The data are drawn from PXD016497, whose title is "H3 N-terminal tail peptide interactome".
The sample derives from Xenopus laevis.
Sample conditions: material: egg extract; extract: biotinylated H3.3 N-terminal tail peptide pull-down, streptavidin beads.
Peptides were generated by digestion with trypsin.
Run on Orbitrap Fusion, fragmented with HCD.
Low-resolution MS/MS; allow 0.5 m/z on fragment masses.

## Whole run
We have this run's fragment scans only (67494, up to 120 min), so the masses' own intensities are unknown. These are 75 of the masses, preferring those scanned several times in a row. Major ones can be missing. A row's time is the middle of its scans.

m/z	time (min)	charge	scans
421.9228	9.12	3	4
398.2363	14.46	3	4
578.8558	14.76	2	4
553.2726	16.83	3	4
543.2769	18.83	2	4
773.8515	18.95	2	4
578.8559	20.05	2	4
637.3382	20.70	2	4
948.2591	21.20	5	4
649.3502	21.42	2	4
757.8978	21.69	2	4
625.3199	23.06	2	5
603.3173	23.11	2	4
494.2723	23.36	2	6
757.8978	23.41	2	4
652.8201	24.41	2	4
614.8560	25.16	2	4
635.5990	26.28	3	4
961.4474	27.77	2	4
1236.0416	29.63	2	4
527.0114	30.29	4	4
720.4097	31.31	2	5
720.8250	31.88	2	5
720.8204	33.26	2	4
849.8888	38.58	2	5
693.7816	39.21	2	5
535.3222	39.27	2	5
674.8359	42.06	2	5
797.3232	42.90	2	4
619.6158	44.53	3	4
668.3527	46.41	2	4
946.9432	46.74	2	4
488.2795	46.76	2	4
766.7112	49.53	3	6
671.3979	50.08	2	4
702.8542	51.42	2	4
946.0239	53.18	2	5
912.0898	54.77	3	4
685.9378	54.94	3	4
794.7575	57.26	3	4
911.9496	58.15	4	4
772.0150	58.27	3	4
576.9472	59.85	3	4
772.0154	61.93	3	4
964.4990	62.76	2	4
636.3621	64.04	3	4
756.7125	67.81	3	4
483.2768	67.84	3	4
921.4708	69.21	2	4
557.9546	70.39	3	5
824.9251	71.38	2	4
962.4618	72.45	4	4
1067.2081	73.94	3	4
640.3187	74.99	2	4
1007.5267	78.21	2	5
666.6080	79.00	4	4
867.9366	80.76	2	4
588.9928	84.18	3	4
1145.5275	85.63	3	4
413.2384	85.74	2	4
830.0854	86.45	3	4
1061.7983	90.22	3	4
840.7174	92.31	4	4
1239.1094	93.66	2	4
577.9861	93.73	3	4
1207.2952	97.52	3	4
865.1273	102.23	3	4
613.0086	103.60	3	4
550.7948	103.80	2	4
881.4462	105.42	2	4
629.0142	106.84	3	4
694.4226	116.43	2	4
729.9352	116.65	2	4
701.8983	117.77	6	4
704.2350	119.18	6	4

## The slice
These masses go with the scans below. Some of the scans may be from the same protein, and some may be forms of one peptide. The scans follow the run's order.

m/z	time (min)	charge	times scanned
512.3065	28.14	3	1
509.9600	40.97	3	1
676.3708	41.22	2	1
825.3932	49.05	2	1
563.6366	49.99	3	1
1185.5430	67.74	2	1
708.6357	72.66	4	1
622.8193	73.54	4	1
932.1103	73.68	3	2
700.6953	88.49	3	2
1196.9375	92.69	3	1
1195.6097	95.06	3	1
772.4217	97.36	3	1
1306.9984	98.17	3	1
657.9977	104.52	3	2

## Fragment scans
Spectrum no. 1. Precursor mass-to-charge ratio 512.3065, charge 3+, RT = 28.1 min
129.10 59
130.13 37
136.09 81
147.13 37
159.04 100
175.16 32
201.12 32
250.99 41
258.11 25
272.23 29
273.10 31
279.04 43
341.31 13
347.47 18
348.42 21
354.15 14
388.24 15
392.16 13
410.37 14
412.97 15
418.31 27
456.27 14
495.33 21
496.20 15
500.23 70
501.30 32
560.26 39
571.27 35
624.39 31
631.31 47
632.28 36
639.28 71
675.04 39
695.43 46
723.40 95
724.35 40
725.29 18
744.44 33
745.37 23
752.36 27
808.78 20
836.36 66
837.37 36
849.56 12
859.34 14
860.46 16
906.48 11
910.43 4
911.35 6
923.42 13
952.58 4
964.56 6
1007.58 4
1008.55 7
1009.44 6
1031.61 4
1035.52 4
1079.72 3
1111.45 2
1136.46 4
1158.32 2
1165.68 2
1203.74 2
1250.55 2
Best match: SVLRPAVLQAPQQK
Probability correct: 99%
From: Ran-binding protein 3 (ranbp3.L, Q6IP83)
Ions assigned:
129.10 59 y1-H2O
130.13 37 n/a
136.09 81 n/a
147.13 37 y1
159.04 100 a2
175.16 32 n/a
201.12 32 n/a
250.99 41 n/a
258.11 25 y2-NH3
272.23 29 a3
273.10 31 n/a
279.04 43 n/a
341.31 13 n/a
347.47 18 n/a
348.42 21 n/a
354.15 14 n/a
388.24 15 n/a
392.16 13 n/a
410.37 14 n/a
412.97 15 n/a
418.31 27 n/a
456.27 14 b4 or y8++
495.33 21 n/a
496.20 15 n/a
500.23 70 y4
501.30 32 n/a
560.26 39 n/a
571.27 35 y5
624.39 31 b6
631.31 47 b12++
632.28 36 n/a
639.28 71 n/a
675.04 39 y12++
695.43 46 n/a
723.40 95 b7
724.35 40 b7 isotope
725.29 18 n/a
744.44 33 n/a
745.37 23 n/a
752.36 27 n/a
808.78 20 n/a
836.36 66 b8
837.37 36 b8 isotope
849.56 12 n/a
859.34 14 n/a
860.46 16 n/a
906.48 11 n/a
910.43 4 n/a
911.35 6 y8
923.42 13 n/a
952.58 4 n/a
964.56 6 b9
1007.58 4 a10
1008.55 7 n/a
1009.44 6 n/a
1031.61 4 n/a
1035.52 4 b10
1079.72 3 y10
1111.45 2 n/a
1136.46 4 n/a
1158.32 2 n/a
1165.68 2 n/a
1203.74 2 n/a
1250.55 2 n/a

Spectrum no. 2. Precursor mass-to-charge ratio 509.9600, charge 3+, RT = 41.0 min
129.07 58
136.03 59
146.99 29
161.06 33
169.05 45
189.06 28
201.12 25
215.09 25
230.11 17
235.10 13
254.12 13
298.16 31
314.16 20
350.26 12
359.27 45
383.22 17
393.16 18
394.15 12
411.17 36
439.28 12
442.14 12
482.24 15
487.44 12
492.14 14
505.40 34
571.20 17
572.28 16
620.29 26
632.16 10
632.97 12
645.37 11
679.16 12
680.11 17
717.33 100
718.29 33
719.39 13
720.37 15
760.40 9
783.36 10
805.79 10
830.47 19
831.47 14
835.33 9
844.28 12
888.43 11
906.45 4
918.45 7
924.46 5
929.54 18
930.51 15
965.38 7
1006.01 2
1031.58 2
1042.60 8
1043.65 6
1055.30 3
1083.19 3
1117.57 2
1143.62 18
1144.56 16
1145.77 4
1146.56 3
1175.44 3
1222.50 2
Best match: STPVTIVLPDTKEK
Probability correct: 99%
From: 116 kDa U5 small nuclear ribonucleoprotein component (eftud2.L, A0A1L8ESA5)
Ions assigned:
129.07 58 y1-H2O
136.03 59 n/a
146.99 29 y1
161.06 33 a2
169.05 45 n/a
189.06 28 b2
201.12 25 n/a
215.09 25 n/a
230.11 17 n/a
235.10 13 n/a
254.12 13 n/a
298.16 31 n/a
314.16 20 n/a
350.26 12 n/a
359.27 45 y6++
383.22 17 n/a
393.16 18 n/a
394.15 12 n/a
411.17 36 n/a
439.28 12 n/a
442.14 12 n/a
482.24 15 n/a
487.44 12 n/a
492.14 14 n/a
505.40 34 y4
571.20 17 n/a
572.28 16 n/a
620.29 26 y5
632.16 10 n/a
632.97 12 n/a
645.37 11 n/a
679.16 12 n/a
680.11 17 n/a
717.33 100 y6
718.29 33 y6 isotope
719.39 13 n/a
720.37 15 n/a
760.40 9 n/a
783.36 10 n/a
805.79 10 n/a
830.47 19 y7
831.47 14 n/a
835.33 9 n/a
844.28 12 n/a
888.43 11 n/a
906.45 4 n/a
918.45 7 n/a
924.46 5 n/a
929.54 18 y8
930.51 15 n/a
965.38 7 n/a
1006.01 2 n/a
1031.58 2 n/a
1042.60 8 y9
1043.65 6 y9 isotope
1055.30 3 n/a
1083.19 3 n/a
1117.57 2 n/a
1143.62 18 y10
1144.56 16 y10 isotope
1145.77 4 n/a
1146.56 3 n/a
1175.44 3 n/a
1222.50 2 n/a

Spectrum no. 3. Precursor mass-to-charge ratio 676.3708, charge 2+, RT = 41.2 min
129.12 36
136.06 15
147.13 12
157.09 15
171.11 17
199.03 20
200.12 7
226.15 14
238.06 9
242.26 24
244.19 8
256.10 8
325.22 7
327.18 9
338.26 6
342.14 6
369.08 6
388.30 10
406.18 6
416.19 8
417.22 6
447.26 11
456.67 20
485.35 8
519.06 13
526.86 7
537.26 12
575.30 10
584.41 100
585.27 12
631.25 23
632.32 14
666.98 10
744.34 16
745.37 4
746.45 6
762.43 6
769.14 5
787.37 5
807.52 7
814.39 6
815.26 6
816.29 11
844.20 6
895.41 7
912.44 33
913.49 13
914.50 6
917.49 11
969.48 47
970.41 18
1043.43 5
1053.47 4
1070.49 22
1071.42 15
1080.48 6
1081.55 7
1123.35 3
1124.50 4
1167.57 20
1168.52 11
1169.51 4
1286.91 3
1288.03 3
Best match: ALPTGPAINEVGGR
Probability correct: 99%
From: Vam6/Vps39-like protein (vps39.L, A0A8J1LJ09)
Ions assigned:
129.12 36 n/a
136.06 15 n/a
147.13 12 n/a
157.09 15 a2 or y1-H2O
171.11 17 n/a
199.03 20 n/a
200.12 7 n/a
226.15 14 n/a
238.06 9 n/a
242.26 24 n/a
244.19 8 n/a
256.10 8 n/a
325.22 7 n/a
327.18 9 n/a
338.26 6 n/a
342.14 6 n/a
369.08 6 n/a
388.30 10 y4
406.18 6 n/a
416.19 8 n/a
417.22 6 n/a
447.26 11 n/a
456.67 20 y9++
485.35 8 y10++
519.06 13 n/a
526.86 7 y11-H2O++
537.26 12 b6
575.30 10 y12-H2O++
584.41 100 y12++
585.27 12 n/a
631.25 23 y6
632.32 14 n/a
666.98 10 n/a
744.34 16 y7
745.37 4 y7 isotope
746.45 6 n/a
762.43 6 n/a
769.14 5 n/a
787.37 5 n/a
807.52 7 a9
814.39 6 n/a
815.26 6 n/a
816.29 11 n/a
844.20 6 n/a
895.41 7 y9-NH3
912.44 33 y9
913.49 13 y9 isotope
914.50 6 n/a
917.49 11 n/a
969.48 47 y10
970.41 18 y10 isotope
1043.43 5 n/a
1053.47 4 y11-NH3
1070.49 22 y11
1071.42 15 y11 isotope
1080.48 6 n/a
1081.55 7 n/a
1123.35 3 n/a
1124.50 4 n/a
1167.57 20 y12
1168.52 11 y12 isotope
1169.51 4 n/a
1286.91 3 n/a
1288.03 3 n/a

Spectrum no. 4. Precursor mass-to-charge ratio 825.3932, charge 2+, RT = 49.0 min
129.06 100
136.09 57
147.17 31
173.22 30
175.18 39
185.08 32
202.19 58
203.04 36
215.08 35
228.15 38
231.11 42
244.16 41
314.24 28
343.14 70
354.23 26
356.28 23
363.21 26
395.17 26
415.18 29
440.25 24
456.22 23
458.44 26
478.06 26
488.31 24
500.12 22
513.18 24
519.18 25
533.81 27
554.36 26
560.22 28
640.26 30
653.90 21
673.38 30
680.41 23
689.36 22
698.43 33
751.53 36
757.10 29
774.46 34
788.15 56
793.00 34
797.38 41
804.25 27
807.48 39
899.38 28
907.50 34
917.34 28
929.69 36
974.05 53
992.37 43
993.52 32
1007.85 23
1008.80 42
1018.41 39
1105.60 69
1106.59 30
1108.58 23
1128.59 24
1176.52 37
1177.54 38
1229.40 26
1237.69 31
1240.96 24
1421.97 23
Best match: LNDMASTEDGLLQSR
Probability correct: 99%
From: Ran-binding protein 3 (ranbp3.L, Q6IP83)
Ions assigned:
129.06 100 n/a
136.09 57 n/a
147.17 31 n/a
173.22 30 n/a
175.18 39 y1
185.08 32 n/a
202.19 58 n/a
203.04 36 n/a
215.08 35 n/a
228.15 38 b2
231.11 42 n/a
244.16 41 n/a
314.24 28 n/a
343.14 70 b3
354.23 26 n/a
356.28 23 n/a
363.21 26 n/a
395.17 26 y7++
415.18 29 n/a
440.25 24 n/a
456.22 23 b4-H2O
458.44 26 n/a
478.06 26 n/a
488.31 24 n/a
500.12 22 n/a
513.18 24 n/a
519.18 25 n/a
533.81 27 n/a
554.36 26 n/a
560.22 28 n/a
640.26 30 n/a
653.90 21 n/a
673.38 30 y6
680.41 23 n/a
689.36 22 n/a
698.43 33 n/a
751.53 36 n/a
757.10 29 n/a
774.46 34 n/a
788.15 56 y7
793.00 34 n/a
797.38 41 n/a
804.25 27 n/a
807.48 39 n/a
899.38 28 y8-H2O
907.50 34 n/a
917.34 28 y8
929.69 36 n/a
974.05 53 n/a
992.37 43 n/a
993.52 32 n/a
1007.85 23 n/a
1008.80 42 n/a
1018.41 39 y9
1105.60 69 y10
1106.59 30 y10 isotope
1108.58 23 n/a
1128.59 24 n/a
1176.52 37 y11
1177.54 38 n/a
1229.40 26 n/a
1237.69 31 n/a
1240.96 24 n/a
1421.97 23 n/a

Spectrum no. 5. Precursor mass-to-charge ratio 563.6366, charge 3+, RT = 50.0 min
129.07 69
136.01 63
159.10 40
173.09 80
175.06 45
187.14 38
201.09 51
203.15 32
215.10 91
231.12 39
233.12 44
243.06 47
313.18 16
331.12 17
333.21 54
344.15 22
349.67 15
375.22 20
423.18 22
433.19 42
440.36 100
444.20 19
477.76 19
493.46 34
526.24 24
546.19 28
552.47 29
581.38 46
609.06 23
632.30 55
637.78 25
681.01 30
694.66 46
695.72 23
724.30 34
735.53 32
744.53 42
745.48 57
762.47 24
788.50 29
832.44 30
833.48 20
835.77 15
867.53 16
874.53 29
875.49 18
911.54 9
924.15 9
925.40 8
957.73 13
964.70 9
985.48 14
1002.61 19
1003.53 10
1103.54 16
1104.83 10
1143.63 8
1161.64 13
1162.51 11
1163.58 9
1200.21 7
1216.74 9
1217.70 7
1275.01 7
Best match: LETELTQLEEKVEK
Probability correct: 99%
From: Protein diaphanous homolog 1 isoform X3 (diaph1.L, A0A8J0UQ82)
Ions assigned:
129.07 69 y1-H2O
136.01 63 n/a
159.10 40 n/a
173.09 80 n/a
175.06 45 n/a
187.14 38 n/a
201.09 51 n/a
203.15 32 n/a
215.10 91 a2
231.12 39 n/a
233.12 44 n/a
243.06 47 b2
313.18 16 n/a
331.12 17 n/a
333.21 54 n/a
344.15 22 b3
349.67 15 n/a
375.22 20 y3
423.18 22 n/a
433.19 42 n/a
440.36 100 n/a
444.20 19 n/a
477.76 19 n/a
493.46 34 n/a
526.24 24 y13+++
546.19 28 n/a
552.47 29 y9++
581.38 46 n/a
609.06 23 y10++
632.30 55 y5
637.78 25 n/a
681.01 30 n/a
694.66 46 n/a
695.72 23 n/a
724.30 34 y12++
735.53 32 n/a
744.53 42 n/a
745.48 57 n/a
762.47 24 n/a
788.50 29 y13++
832.44 30 n/a
833.48 20 n/a
835.77 15 n/a
867.53 16 n/a
874.53 29 y7
875.49 18 y7 isotope
911.54 9 n/a
924.15 9 n/a
925.40 8 n/a
957.73 13 n/a
964.70 9 n/a
985.48 14 y8-NH3
1002.61 19 y8
1003.53 10 y8 isotope
1103.54 16 y9
1104.83 10 n/a
1143.63 8 n/a
1161.64 13 n/a
1162.51 11 n/a
1163.58 9 n/a
1200.21 7 n/a
1216.74 9 y10
1217.70 7 y10 isotope
1275.01 7 n/a

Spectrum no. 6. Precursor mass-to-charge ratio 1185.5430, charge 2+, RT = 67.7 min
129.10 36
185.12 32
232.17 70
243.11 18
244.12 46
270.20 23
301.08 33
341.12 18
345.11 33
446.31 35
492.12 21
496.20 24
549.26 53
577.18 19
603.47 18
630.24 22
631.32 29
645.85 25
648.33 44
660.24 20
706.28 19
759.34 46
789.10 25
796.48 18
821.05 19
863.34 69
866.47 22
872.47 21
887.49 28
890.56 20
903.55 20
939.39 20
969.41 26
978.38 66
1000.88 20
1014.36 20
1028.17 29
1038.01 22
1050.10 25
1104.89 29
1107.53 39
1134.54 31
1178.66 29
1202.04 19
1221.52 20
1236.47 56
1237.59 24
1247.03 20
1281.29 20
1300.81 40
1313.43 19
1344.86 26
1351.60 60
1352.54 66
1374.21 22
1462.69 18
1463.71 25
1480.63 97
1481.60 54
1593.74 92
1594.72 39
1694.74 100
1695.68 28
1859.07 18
Best match: VLGENYTLEDEEDSQVCTIGR
Probability correct: 99%
From: 116 kDa U5 small nuclear ribonucleoprotein component (eftud2.L, A0A1L8ESA5)
Ions assigned:
129.10 36 n/a
185.12 32 a2
232.17 70 y2
243.11 18 n/a
244.12 46 n/a
270.20 23 b3
301.08 33 n/a
341.12 18 n/a
345.11 33 y3
446.31 35 y4
492.12 21 n/a
496.20 24 b5-NH3
549.26 53 y5
577.18 19 n/a
603.47 18 n/a
630.24 22 n/a
631.32 29 y6-NH3
645.85 25 n/a
648.33 44 y6
660.24 20 n/a
706.28 19 n/a
759.34 46 b7-H2O
789.10 25 n/a
796.48 18 n/a
821.05 19 n/a
863.34 69 y8
866.47 22 n/a
872.47 21 b8-H2O
887.49 28 n/a
890.56 20 b8
903.55 20 n/a
939.39 20 n/a
969.41 26 n/a
978.38 66 y9
1000.88 20 n/a
1014.36 20 n/a
1028.17 29 n/a
1038.01 22 n/a
1050.10 25 n/a
1104.89 29 n/a
1107.53 39 y10
1134.54 31 b10
1178.66 29 n/a
1202.04 19 n/a
1221.52 20 n/a
1236.47 56 y11
1237.59 24 y11 isotope
1247.03 20 n/a
1281.29 20 n/a
1300.81 40 n/a
1313.43 19 n/a
1344.86 26 n/a
1351.60 60 y12
1352.54 66 n/a
1374.21 22 n/a
1462.69 18 y13-H2O
1463.71 25 n/a
1480.63 97 y13
1481.60 54 y13 isotope
1593.74 92 y14
1594.72 39 n/a
1694.74 100 y15
1695.68 28 y15 isotope
1859.07 18 n/a

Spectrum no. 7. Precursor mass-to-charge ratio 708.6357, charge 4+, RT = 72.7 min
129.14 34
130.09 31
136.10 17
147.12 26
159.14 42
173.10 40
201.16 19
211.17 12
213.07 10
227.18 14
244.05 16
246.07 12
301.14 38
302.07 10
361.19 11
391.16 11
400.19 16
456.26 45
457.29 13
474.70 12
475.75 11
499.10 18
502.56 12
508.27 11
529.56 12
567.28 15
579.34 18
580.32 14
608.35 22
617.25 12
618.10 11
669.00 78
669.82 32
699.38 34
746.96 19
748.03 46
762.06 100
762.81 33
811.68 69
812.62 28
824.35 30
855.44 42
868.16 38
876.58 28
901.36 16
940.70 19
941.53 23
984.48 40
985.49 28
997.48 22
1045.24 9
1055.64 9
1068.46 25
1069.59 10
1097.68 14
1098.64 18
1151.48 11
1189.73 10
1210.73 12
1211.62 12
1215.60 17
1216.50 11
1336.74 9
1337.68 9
Best match: YHVEVNRVPAGNWVLIEGVDQPIVK
Probability correct: 99%
From: a variant or close relative of 116 kDa U5 small nuclear ribonucleoprotein component (eftud2.L, A0A1L8ESA5)
Ions assigned:
129.14 34 y1-H2O
130.09 31 n/a
136.10 17 imm Y
147.12 26 y1
159.14 42 imm W
173.10 40 n/a
201.16 19 n/a
211.17 12 n/a
213.07 10 n/a
227.18 14 n/a
244.05 16 n/a
246.07 12 y2
301.14 38 b2
302.07 10 n/a
361.19 11 n/a
391.16 11 n/a
400.19 16 b3
456.26 45 y4
457.29 13 y4 isotope
474.70 12 n/a
475.75 11 n/a
499.10 18 n/a
502.56 12 n/a
508.27 11 b13+++
529.56 12 n/a
567.28 15 y5-NH3
579.34 18 n/a
580.32 14 n/a
608.35 22 n/a
617.25 12 n/a
618.10 11 n/a
669.00 78 b12++
669.82 32 n/a
699.38 34 y6
746.96 19 n/a
748.03 46 n/a
762.06 100 b13++
762.81 33 n/a
811.68 69 b14++ or y22+++
812.62 28 n/a
824.35 30 n/a
855.44 42 y8
868.16 38 b15++
876.58 28 n/a
901.36 16 n/a
940.70 19 n/a
941.53 23 n/a
984.48 40 y9
985.49 28 y9 isotope
997.48 22 b8
1045.24 9 n/a
1055.64 9 n/a
1068.46 25 n/a
1069.59 10 n/a
1097.68 14 y10
1098.64 18 n/a
1151.48 11 n/a
1189.73 10 n/a
1210.73 12 y11
1211.62 12 y11 isotope
1215.60 17 n/a
1216.50 11 n/a
1336.74 9 b12
1337.68 9 b12 isotope

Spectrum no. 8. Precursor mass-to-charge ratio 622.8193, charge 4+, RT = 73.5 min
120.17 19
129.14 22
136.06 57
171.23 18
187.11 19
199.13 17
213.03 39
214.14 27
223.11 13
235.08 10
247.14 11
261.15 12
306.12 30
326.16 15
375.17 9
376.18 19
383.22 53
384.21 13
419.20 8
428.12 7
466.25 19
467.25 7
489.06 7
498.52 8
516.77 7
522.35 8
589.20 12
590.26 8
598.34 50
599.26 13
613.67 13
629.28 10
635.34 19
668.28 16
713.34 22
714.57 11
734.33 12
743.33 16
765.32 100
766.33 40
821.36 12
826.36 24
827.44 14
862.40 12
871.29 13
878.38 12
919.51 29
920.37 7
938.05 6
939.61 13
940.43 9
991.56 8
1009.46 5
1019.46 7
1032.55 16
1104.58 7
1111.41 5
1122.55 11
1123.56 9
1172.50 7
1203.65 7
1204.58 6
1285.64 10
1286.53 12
Best match: LGTDPTHVIGMYPDLLPSDYRK
Probability correct: 99%
From: Vam6/Vps39-like protein (vps39.L, A0A8J1LJ09)
Ions assigned:
120.17 19 n/a
129.14 22 y1-H2O
136.06 57 imm Y
171.23 18 b2
187.11 19 n/a
199.13 17 n/a
213.03 39 n/a
214.14 27 n/a
223.11 13 n/a
235.08 10 n/a
247.14 11 n/a
261.15 12 n/a
306.12 30 n/a
326.16 15 n/a
375.17 9 n/a
376.18 19 n/a
383.22 53 y6++
384.21 13 n/a
419.20 8 n/a
428.12 7 n/a
466.25 19 y3
467.25 7 y3 isotope
489.06 7 n/a
498.52 8 n/a
516.77 7 n/a
522.35 8 n/a
589.20 12 n/a
590.26 8 n/a
598.34 50 n/a
599.26 13 n/a
613.67 13 n/a
629.28 10 n/a
635.34 19 n/a
668.28 16 y5
713.34 22 n/a
714.57 11 n/a
734.33 12 n/a
743.33 16 n/a
765.32 100 y6
766.33 40 y6 isotope
821.36 12 b8
826.36 24 n/a
827.44 14 n/a
862.40 12 b16++
871.29 13 n/a
878.38 12 y7
919.51 29 n/a
920.37 7 n/a
938.05 6 n/a
939.61 13 n/a
940.43 9 n/a
991.56 8 y8 or b10
1009.46 5 n/a
1019.46 7 n/a
1032.55 16 n/a
1104.58 7 b11-H2O
1111.41 5 n/a
1122.55 11 b11
1123.56 9 b11 isotope
1172.50 7 n/a
1203.65 7 y10
1204.58 6 y10 isotope
1285.64 10 b12
1286.53 12 n/a

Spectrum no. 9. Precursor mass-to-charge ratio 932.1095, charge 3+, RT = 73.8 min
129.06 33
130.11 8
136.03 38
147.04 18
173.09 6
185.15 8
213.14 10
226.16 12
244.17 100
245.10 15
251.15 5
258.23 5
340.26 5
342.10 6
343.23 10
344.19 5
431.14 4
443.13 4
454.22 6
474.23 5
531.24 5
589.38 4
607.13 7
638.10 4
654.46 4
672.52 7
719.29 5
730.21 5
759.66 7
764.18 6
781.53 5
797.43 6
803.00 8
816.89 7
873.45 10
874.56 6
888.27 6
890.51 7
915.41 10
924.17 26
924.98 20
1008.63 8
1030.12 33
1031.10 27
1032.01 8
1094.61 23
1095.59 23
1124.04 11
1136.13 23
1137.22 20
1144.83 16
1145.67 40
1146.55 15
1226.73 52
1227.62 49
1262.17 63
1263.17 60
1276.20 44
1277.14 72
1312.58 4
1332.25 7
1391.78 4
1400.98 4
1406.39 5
Best match: no reliable match

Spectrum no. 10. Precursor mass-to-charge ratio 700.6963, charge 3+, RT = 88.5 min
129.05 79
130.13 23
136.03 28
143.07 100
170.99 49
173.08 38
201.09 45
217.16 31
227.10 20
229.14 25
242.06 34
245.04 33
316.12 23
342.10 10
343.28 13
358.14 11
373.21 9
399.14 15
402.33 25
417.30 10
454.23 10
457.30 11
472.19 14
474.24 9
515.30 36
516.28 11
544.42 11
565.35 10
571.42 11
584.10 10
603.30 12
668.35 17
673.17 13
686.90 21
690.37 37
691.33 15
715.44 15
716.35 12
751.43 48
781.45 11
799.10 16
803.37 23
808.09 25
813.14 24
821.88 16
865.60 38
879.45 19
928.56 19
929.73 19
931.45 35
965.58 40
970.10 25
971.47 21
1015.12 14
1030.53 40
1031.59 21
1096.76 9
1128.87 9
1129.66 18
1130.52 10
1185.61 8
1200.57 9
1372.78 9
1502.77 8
Best match: GLAEDIENEVVQISWNRK
Probability correct: 99%
From: 116 kDa U5 small nuclear ribonucleoprotein component (eftud2.L, A0A1L8ESA5)
Ions assigned:
129.05 79 y1-H2O
130.13 23 n/a
136.03 28 n/a
143.07 100 a2
170.99 49 b2
173.08 38 n/a
201.09 45 n/a
217.16 31 n/a
227.10 20 n/a
229.14 25 n/a
242.06 34 b3
245.04 33 n/a
316.12 23 n/a
342.10 10 n/a
343.28 13 n/a
358.14 11 n/a
373.21 9 n/a
399.14 15 y3-H2O
402.33 25 y6++
417.30 10 y3
454.23 10 n/a
457.30 11 n/a
472.19 14 n/a
474.24 9 n/a
515.30 36 n/a
516.28 11 n/a
544.42 11 n/a
565.35 10 y9++
571.42 11 n/a
584.10 10 n/a
603.30 12 y4
668.35 17 n/a
673.17 13 n/a
686.90 21 y11++
690.37 37 y5
691.33 15 y5 isotope
715.44 15 n/a
716.35 12 n/a
751.43 48 y12++
781.45 11 n/a
799.10 16 y13-H2O++
803.37 23 y6
808.09 25 y13++
813.14 24 n/a
821.88 16 n/a
865.60 38 y14++
879.45 19 n/a
928.56 19 n/a
929.73 19 n/a
931.45 35 y7
965.58 40 y16++
970.10 25 n/a
971.47 21 b9
1015.12 14 n/a
1030.53 40 y8
1031.59 21 y8 isotope
1096.76 9 n/a
1128.87 9 n/a
1129.66 18 y9
1130.52 10 y9 isotope
1185.61 8 n/a
1200.57 9 n/a
1372.78 9 y11
1502.77 8 n/a

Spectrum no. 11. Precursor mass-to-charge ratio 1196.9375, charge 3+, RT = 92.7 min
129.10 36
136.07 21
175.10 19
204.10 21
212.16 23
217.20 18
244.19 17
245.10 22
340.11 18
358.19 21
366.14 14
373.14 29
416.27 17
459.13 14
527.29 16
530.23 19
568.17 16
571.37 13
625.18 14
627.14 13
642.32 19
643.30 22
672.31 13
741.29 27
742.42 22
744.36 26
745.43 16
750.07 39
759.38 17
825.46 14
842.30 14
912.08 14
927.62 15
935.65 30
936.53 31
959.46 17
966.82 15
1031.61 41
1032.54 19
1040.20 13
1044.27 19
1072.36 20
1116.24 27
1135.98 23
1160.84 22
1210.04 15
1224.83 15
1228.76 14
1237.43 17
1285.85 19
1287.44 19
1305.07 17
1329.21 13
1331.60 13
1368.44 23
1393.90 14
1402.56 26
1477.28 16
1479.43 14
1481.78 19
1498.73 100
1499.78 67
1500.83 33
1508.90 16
Best match: TSNPFLVTGTPNATTTNPFQPNQQ(+0.98)SSLTLNQLR
Probability correct: 40%
Competing matches: TSNPFLVTGTPNATTTNPFQPN(+0.98)QQSSLTLNQLR, 25%; TSNPFLVTGTPNATTTNPFQ(+0.98)PNQQSSLTLNQLR, 5%; TSNPFLVTGTPNATTTNPFQPNQ(+0.98)QSSLTLNQLR, 5%
From: a variant or close relative of Epsin 1 S homeolog isoform X1 (epn1.S, A0A8J0TCU0), if the peptide is right
Ions assigned for the first candidate:
129.10 36 n/a
136.07 21 n/a
175.10 19 y1
204.10 21 n/a
212.16 23 n/a
217.20 18 n/a
244.19 17 n/a
245.10 22 n/a
340.11 18 n/a
358.19 21 n/a
366.14 14 n/a
373.14 29 n/a
416.27 17 y3
459.13 14 n/a
527.29 16 n/a
530.23 19 y4
568.17 16 n/a
571.37 13 n/a
625.18 14 n/a
627.14 13 n/a
642.32 19 b6-H2O
643.30 22 y5
672.31 13 n/a
741.29 27 b7-H2O
742.42 22 n/a
744.36 26 y6
745.43 16 y6 isotope
750.07 39 n/a
759.38 17 b7
825.46 14 n/a
842.30 14 n/a
912.08 14 n/a
927.62 15 y16-H2O++ or y8-NH3
935.65 30 n/a
936.53 31 y16++
959.46 17 n/a
966.82 15 n/a
1031.61 41 y9
1032.54 19 y9 isotope
1040.20 13 n/a
1044.27 19 y18++
1072.36 20 n/a
1116.24 27 n/a
1135.98 23 n/a
1160.84 22 y10
1210.04 15 n/a
1224.83 15 n/a
1228.76 14 y22-H2O++
1237.43 17 y22++
1285.85 19 n/a
1287.44 19 n/a
1305.07 17 n/a
1329.21 13 n/a
1331.60 13 n/a
1368.44 23 n/a
1393.90 14 n/a
1402.56 26 y12
1477.28 16 n/a
1479.43 14 n/a
1481.78 19 y13-H2O
1498.73 100 n/a
1499.78 67 n/a
1500.83 33 n/a
1508.90 16 n/a

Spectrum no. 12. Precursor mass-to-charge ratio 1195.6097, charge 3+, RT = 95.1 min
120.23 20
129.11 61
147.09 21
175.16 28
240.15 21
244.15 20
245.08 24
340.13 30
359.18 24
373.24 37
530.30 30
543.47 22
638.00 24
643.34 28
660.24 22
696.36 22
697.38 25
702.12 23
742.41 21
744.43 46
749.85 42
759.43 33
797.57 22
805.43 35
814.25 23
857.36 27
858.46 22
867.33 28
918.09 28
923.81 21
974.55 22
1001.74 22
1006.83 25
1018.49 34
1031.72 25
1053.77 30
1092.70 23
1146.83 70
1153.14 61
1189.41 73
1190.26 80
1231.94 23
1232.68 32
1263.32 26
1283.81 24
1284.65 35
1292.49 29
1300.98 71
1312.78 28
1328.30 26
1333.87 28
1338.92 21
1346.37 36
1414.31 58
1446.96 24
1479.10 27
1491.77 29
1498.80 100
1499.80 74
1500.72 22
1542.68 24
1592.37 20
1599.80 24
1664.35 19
Best match: TSNPFLVTGTPNPTATNPFQPNQQSSLTLNQLR via the M+1 peak
Probability correct: 85%
From: Epsin 1 S homeolog isoform X1 (epn1.S, A0A8J0TCU0)
Ions assigned:
120.23 20 n/a
129.11 61 n/a
147.09 21 n/a
175.16 28 y1
240.15 21 n/a
244.15 20 n/a
245.08 24 n/a
340.13 30 n/a
359.18 24 n/a
373.24 37 n/a
530.30 30 y4
543.47 22 n/a
638.00 24 n/a
643.34 28 y5
660.24 22 b6
696.36 22 n/a
697.38 25 n/a
702.12 23 n/a
742.41 21 b7-NH3
744.43 46 y6
749.85 42 y13++ or b15++
759.43 33 b7
797.57 22 n/a
805.43 35 n/a
814.25 23 n/a
857.36 27 b17++ or y7
858.46 22 n/a
867.33 28 n/a
918.09 28 n/a
923.81 21 n/a
974.55 22 n/a
1001.74 22 n/a
1006.83 25 n/a
1018.49 34 b10
1031.72 25 y9
1053.77 30 n/a
1092.70 23 n/a
1146.83 70 n/a
1153.14 61 n/a
1189.41 73 prec-H2O+++
1190.26 80 n/a
1231.94 23 n/a
1232.68 32 n/a
1263.32 26 n/a
1283.81 24 y23++
1284.65 35 n/a
1292.49 29 n/a
1300.98 71 n/a
1312.78 28 n/a
1328.30 26 n/a
1333.87 28 n/a
1338.92 21 n/a
1346.37 36 n/a
1414.31 58 n/a
1446.96 24 n/a
1479.10 27 n/a
1491.77 29 n/a
1498.80 100 y13 or b15
1499.80 74 n/a
1500.72 22 n/a
1542.68 24 n/a
1592.37 20 n/a
1599.80 24 b16
1664.35 19 n/a

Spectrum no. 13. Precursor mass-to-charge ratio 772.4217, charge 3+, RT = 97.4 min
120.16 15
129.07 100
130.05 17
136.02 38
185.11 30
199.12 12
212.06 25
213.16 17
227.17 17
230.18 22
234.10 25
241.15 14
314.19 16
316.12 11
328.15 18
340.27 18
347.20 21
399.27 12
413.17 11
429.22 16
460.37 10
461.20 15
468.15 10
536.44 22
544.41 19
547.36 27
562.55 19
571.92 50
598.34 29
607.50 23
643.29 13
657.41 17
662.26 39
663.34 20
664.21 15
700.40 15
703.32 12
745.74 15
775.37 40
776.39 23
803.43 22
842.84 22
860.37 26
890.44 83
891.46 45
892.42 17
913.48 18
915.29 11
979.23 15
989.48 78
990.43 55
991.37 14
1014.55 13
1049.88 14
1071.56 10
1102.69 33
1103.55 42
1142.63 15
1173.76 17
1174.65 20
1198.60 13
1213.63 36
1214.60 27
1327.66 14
Best match: KTPESFLGPNAALVDLDSLISK
Probability correct: 99%
From: Epsin 1 S homeolog isoform X1 (epn1.S, A0A8J0TCU0)
Ions assigned:
120.16 15 imm F
129.07 100 y1-H2O
130.05 17 n/a
136.02 38 n/a
185.11 30 n/a
199.12 12 n/a
212.06 25 b2-H2O
213.16 17 n/a
227.17 17 n/a
230.18 22 b2
234.10 25 y2
241.15 14 n/a
314.19 16 n/a
316.12 11 n/a
328.15 18 n/a
340.27 18 n/a
347.20 21 y3
399.27 12 n/a
413.17 11 n/a
429.22 16 n/a
460.37 10 y4
461.20 15 n/a
468.15 10 n/a
536.44 22 b10++
544.41 19 n/a
547.36 27 y5
562.55 19 n/a
571.92 50 b11++
598.34 29 b12-H2O++
607.50 23 b12++
643.29 13 n/a
657.41 17 n/a
662.26 39 y6
663.34 20 y6 isotope
664.21 15 n/a
700.40 15 n/a
703.32 12 n/a
745.74 15 n/a
775.37 40 y7
776.39 23 y7 isotope
803.43 22 b7
842.84 22 n/a
860.37 26 b8
890.44 83 y8
891.46 45 y8 isotope
892.42 17 n/a
913.48 18 n/a
915.29 11 n/a
979.23 15 n/a
989.48 78 y9
990.43 55 y9 isotope
991.37 14 n/a
1014.55 13 n/a
1049.88 14 n/a
1071.56 10 b10
1102.69 33 y10
1103.55 42 n/a
1142.63 15 b11
1173.76 17 y11
1174.65 20 n/a
1198.60 13 n/a
1213.63 36 b12
1214.60 27 b12 isotope
1327.66 14 n/a

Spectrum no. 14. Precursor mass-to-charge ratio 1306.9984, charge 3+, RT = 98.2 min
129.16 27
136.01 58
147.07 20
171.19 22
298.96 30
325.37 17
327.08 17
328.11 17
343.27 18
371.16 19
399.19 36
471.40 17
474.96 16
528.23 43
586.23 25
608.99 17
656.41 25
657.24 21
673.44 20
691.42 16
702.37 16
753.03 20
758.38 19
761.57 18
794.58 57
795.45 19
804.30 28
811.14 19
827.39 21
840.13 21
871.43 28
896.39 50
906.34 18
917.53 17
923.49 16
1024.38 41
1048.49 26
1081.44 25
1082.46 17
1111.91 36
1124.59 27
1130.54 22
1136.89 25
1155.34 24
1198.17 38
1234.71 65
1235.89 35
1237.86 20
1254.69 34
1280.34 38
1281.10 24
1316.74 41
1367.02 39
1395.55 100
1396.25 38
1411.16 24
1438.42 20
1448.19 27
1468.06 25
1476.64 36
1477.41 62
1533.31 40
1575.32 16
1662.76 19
Best match: YYPTAEEIYGPEVETIVQEEDTQPLTEPIIKPVK
Probability correct: 90%
From: 116 kDa U5 small nuclear ribonucleoprotein component (eftud2.L, A0A1L8ESA5)
Ions assigned:
129.16 27 y1-H2O
136.01 58 imm Y
147.07 20 y1
171.19 22 n/a
298.96 30 a2
325.37 17 n/a
327.08 17 b2
328.11 17 n/a
343.27 18 y3
371.16 19 n/a
399.19 36 n/a
471.40 17 y4
474.96 16 n/a
528.23 43 n/a
586.23 25 n/a
608.99 17 n/a
656.41 25 n/a
657.24 21 n/a
673.44 20 n/a
691.42 16 n/a
702.37 16 n/a
753.03 20 n/a
758.38 19 n/a
761.57 18 n/a
794.58 57 y7
795.45 19 y7 isotope
804.30 28 n/a
811.14 19 n/a
827.39 21 n/a
840.13 21 n/a
871.43 28 n/a
896.39 50 n/a
906.34 18 n/a
917.53 17 n/a
923.49 16 y8
1024.38 41 y9
1048.49 26 n/a
1081.44 25 n/a
1082.46 17 n/a
1111.91 36 n/a
1124.59 27 n/a
1130.54 22 b9
1136.89 25 n/a
1155.34 24 n/a
1198.17 38 n/a
1234.71 65 y11
1235.89 35 y11 isotope
1237.86 20 n/a
1254.69 34 n/a
1280.34 38 n/a
1281.10 24 n/a
1316.74 41 n/a
1367.02 39 y24++
1395.55 100 y25++ or b12-H2O
1396.25 38 n/a
1411.16 24 n/a
1438.42 20 n/a
1448.19 27 b25++
1468.06 25 n/a
1476.64 36 y26++
1477.41 62 n/a
1533.31 40 y27++
1575.32 16 n/a
1662.76 19 y29++

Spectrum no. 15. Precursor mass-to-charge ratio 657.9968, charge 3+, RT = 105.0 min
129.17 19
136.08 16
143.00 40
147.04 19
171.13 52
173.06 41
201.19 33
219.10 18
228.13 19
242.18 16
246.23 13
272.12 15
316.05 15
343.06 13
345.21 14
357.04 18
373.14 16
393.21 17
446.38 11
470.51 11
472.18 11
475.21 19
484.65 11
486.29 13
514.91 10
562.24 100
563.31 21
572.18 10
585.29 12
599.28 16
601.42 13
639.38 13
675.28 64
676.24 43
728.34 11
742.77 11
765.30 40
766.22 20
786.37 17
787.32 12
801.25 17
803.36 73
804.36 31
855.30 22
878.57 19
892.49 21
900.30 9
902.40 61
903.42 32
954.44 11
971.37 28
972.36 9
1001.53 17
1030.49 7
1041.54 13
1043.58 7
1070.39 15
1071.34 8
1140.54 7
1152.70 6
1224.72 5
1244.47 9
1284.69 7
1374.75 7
Relative to scan 10, the neutral mass is about 128.10 Da lighter. The peaks in common include that scan's b2, b3 and b9. Shifted by that mass: scan 10's y4 to 475.21 (y3 here), y5 to 562.24 (y4 here), y6 to 675.28 (y5 here), y7 to 803.36 (y6 here), y8 to 902.40 (y7 here).
Best match: GLAEDIENEVVQISWNR
Probability correct: 99%
From: 116 kDa U5 small nuclear ribonucleoprotein component (eftud2.L, A0A1L8ESA5)
Ions assigned:
129.17 19 n/a
136.08 16 n/a
143.00 40 a2
147.04 19 n/a
171.13 52 b2
173.06 41 n/a
201.19 33 n/a
219.10 18 n/a
228.13 19 n/a
242.18 16 b3
246.23 13 n/a
272.12 15 y2-NH3
316.05 15 n/a
343.06 13 n/a
345.21 14 n/a
357.04 18 n/a
373.14 16 n/a
393.21 17 n/a
446.38 11 n/a
470.51 11 n/a
472.18 11 n/a
475.21 19 y3
484.65 11 n/a
486.29 13 b9++ or b5
514.91 10 n/a
562.24 100 y4
563.31 21 y4 isotope
572.18 10 n/a
585.29 12 b11++
599.28 16 b6
601.42 13 n/a
639.38 13 n/a
675.28 64 y5
676.24 43 n/a
728.34 11 b7
742.77 11 n/a
765.30 40 n/a
766.22 20 n/a
786.37 17 y6-NH3
787.32 12 n/a
801.25 17 y13++
803.36 73 y6
804.36 31 y6 isotope
855.30 22 n/a
878.57 19 n/a
892.49 21 y15-H2O++
900.30 9 n/a
902.40 61 y7
903.42 32 y7 isotope
954.44 11 n/a
971.37 28 b9
972.36 9 b9 isotope
1001.53 17 y8
1030.49 7 n/a
1041.54 13 n/a
1043.58 7 n/a
1070.39 15 b10
1071.34 8 b10 isotope
1140.54 7 n/a
1152.70 6 n/a
1224.72 5 n/a
1244.47 9 y10
1284.69 7 n/a
1374.75 7 n/a

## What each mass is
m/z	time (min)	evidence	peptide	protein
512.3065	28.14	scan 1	SVLRPAVLQAPQQK	ranbp3.L
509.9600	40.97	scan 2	STPVTIVLPDTKEK	eftud2.L
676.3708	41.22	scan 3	ALPTGPAINEVGGR	vps39.L
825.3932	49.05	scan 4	LNDMASTEDGLLQSR	ranbp3.L
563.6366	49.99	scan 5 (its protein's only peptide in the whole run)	LETELTQLEEKVEK	diaph1.L (rests on one peptide)
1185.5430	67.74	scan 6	VLGENYTLEDEEDSQVCTIGR	eftud2.L
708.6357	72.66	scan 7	YHVEVNRVPAGNWVLIEGVDQPIVK	a variant or close relative of eftud2.L
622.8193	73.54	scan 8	LGTDPTHVIGMYPDLLPSDYRK	vps39.L
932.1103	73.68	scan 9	unlabelled	-
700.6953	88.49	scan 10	GLAEDIENEVVQISWNRK	eftud2.L
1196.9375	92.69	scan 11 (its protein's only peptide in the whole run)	TSNPFLVTGTPNATTTNPFQPNQQ(+0.98)SSLTLNQLR (only a guess)	a variant or close relative of epn1.S, if the peptide is right (rests on one peptide)
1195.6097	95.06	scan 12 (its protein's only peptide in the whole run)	TSNPFLVTGTPNPTATNPFQPNQQSSLTLNQLR via the M+1 peak	epn1.S (rests on one peptide)
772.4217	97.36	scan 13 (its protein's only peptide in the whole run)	KTPESFLGPNAALVDLDSLISK	epn1.S (rests on one peptide)
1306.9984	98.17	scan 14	YYPTAEEIYGPEVETIVQEEDTQPLTEPIIKPVK	eftud2.L
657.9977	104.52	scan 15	GLAEDIENEVVQISWNR	eftud2.L

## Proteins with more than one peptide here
- Scans 1 and 4: 2 peptides of Ran-binding protein 3 (ranbp3.L, Q6IP83). These scans cover residues 124-137 and 378-392 of its 516 residues.
- Scans 2, 6, 7, 10, 14 and 15: 6 peptides of 116 kDa U5 small nuclear ribonucleoprotein component (eftud2.L, A0A1L8ESA5) or of its close relatives.
- Scans 3 and 8: 2 peptides of Vam6/Vps39-like protein (vps39.L, A0A8J1LJ09). These scans cover residues 361-382 and 625-638 of its 879 residues.
- Scans 12 and 13: 2 peptides of Epsin 1 S homeolog isoform X1 (epn1.S, A0A8J0TCU0). These scans cover residues 490-511 and 519-551 of its 651 residues. Scan 11 may belong here too.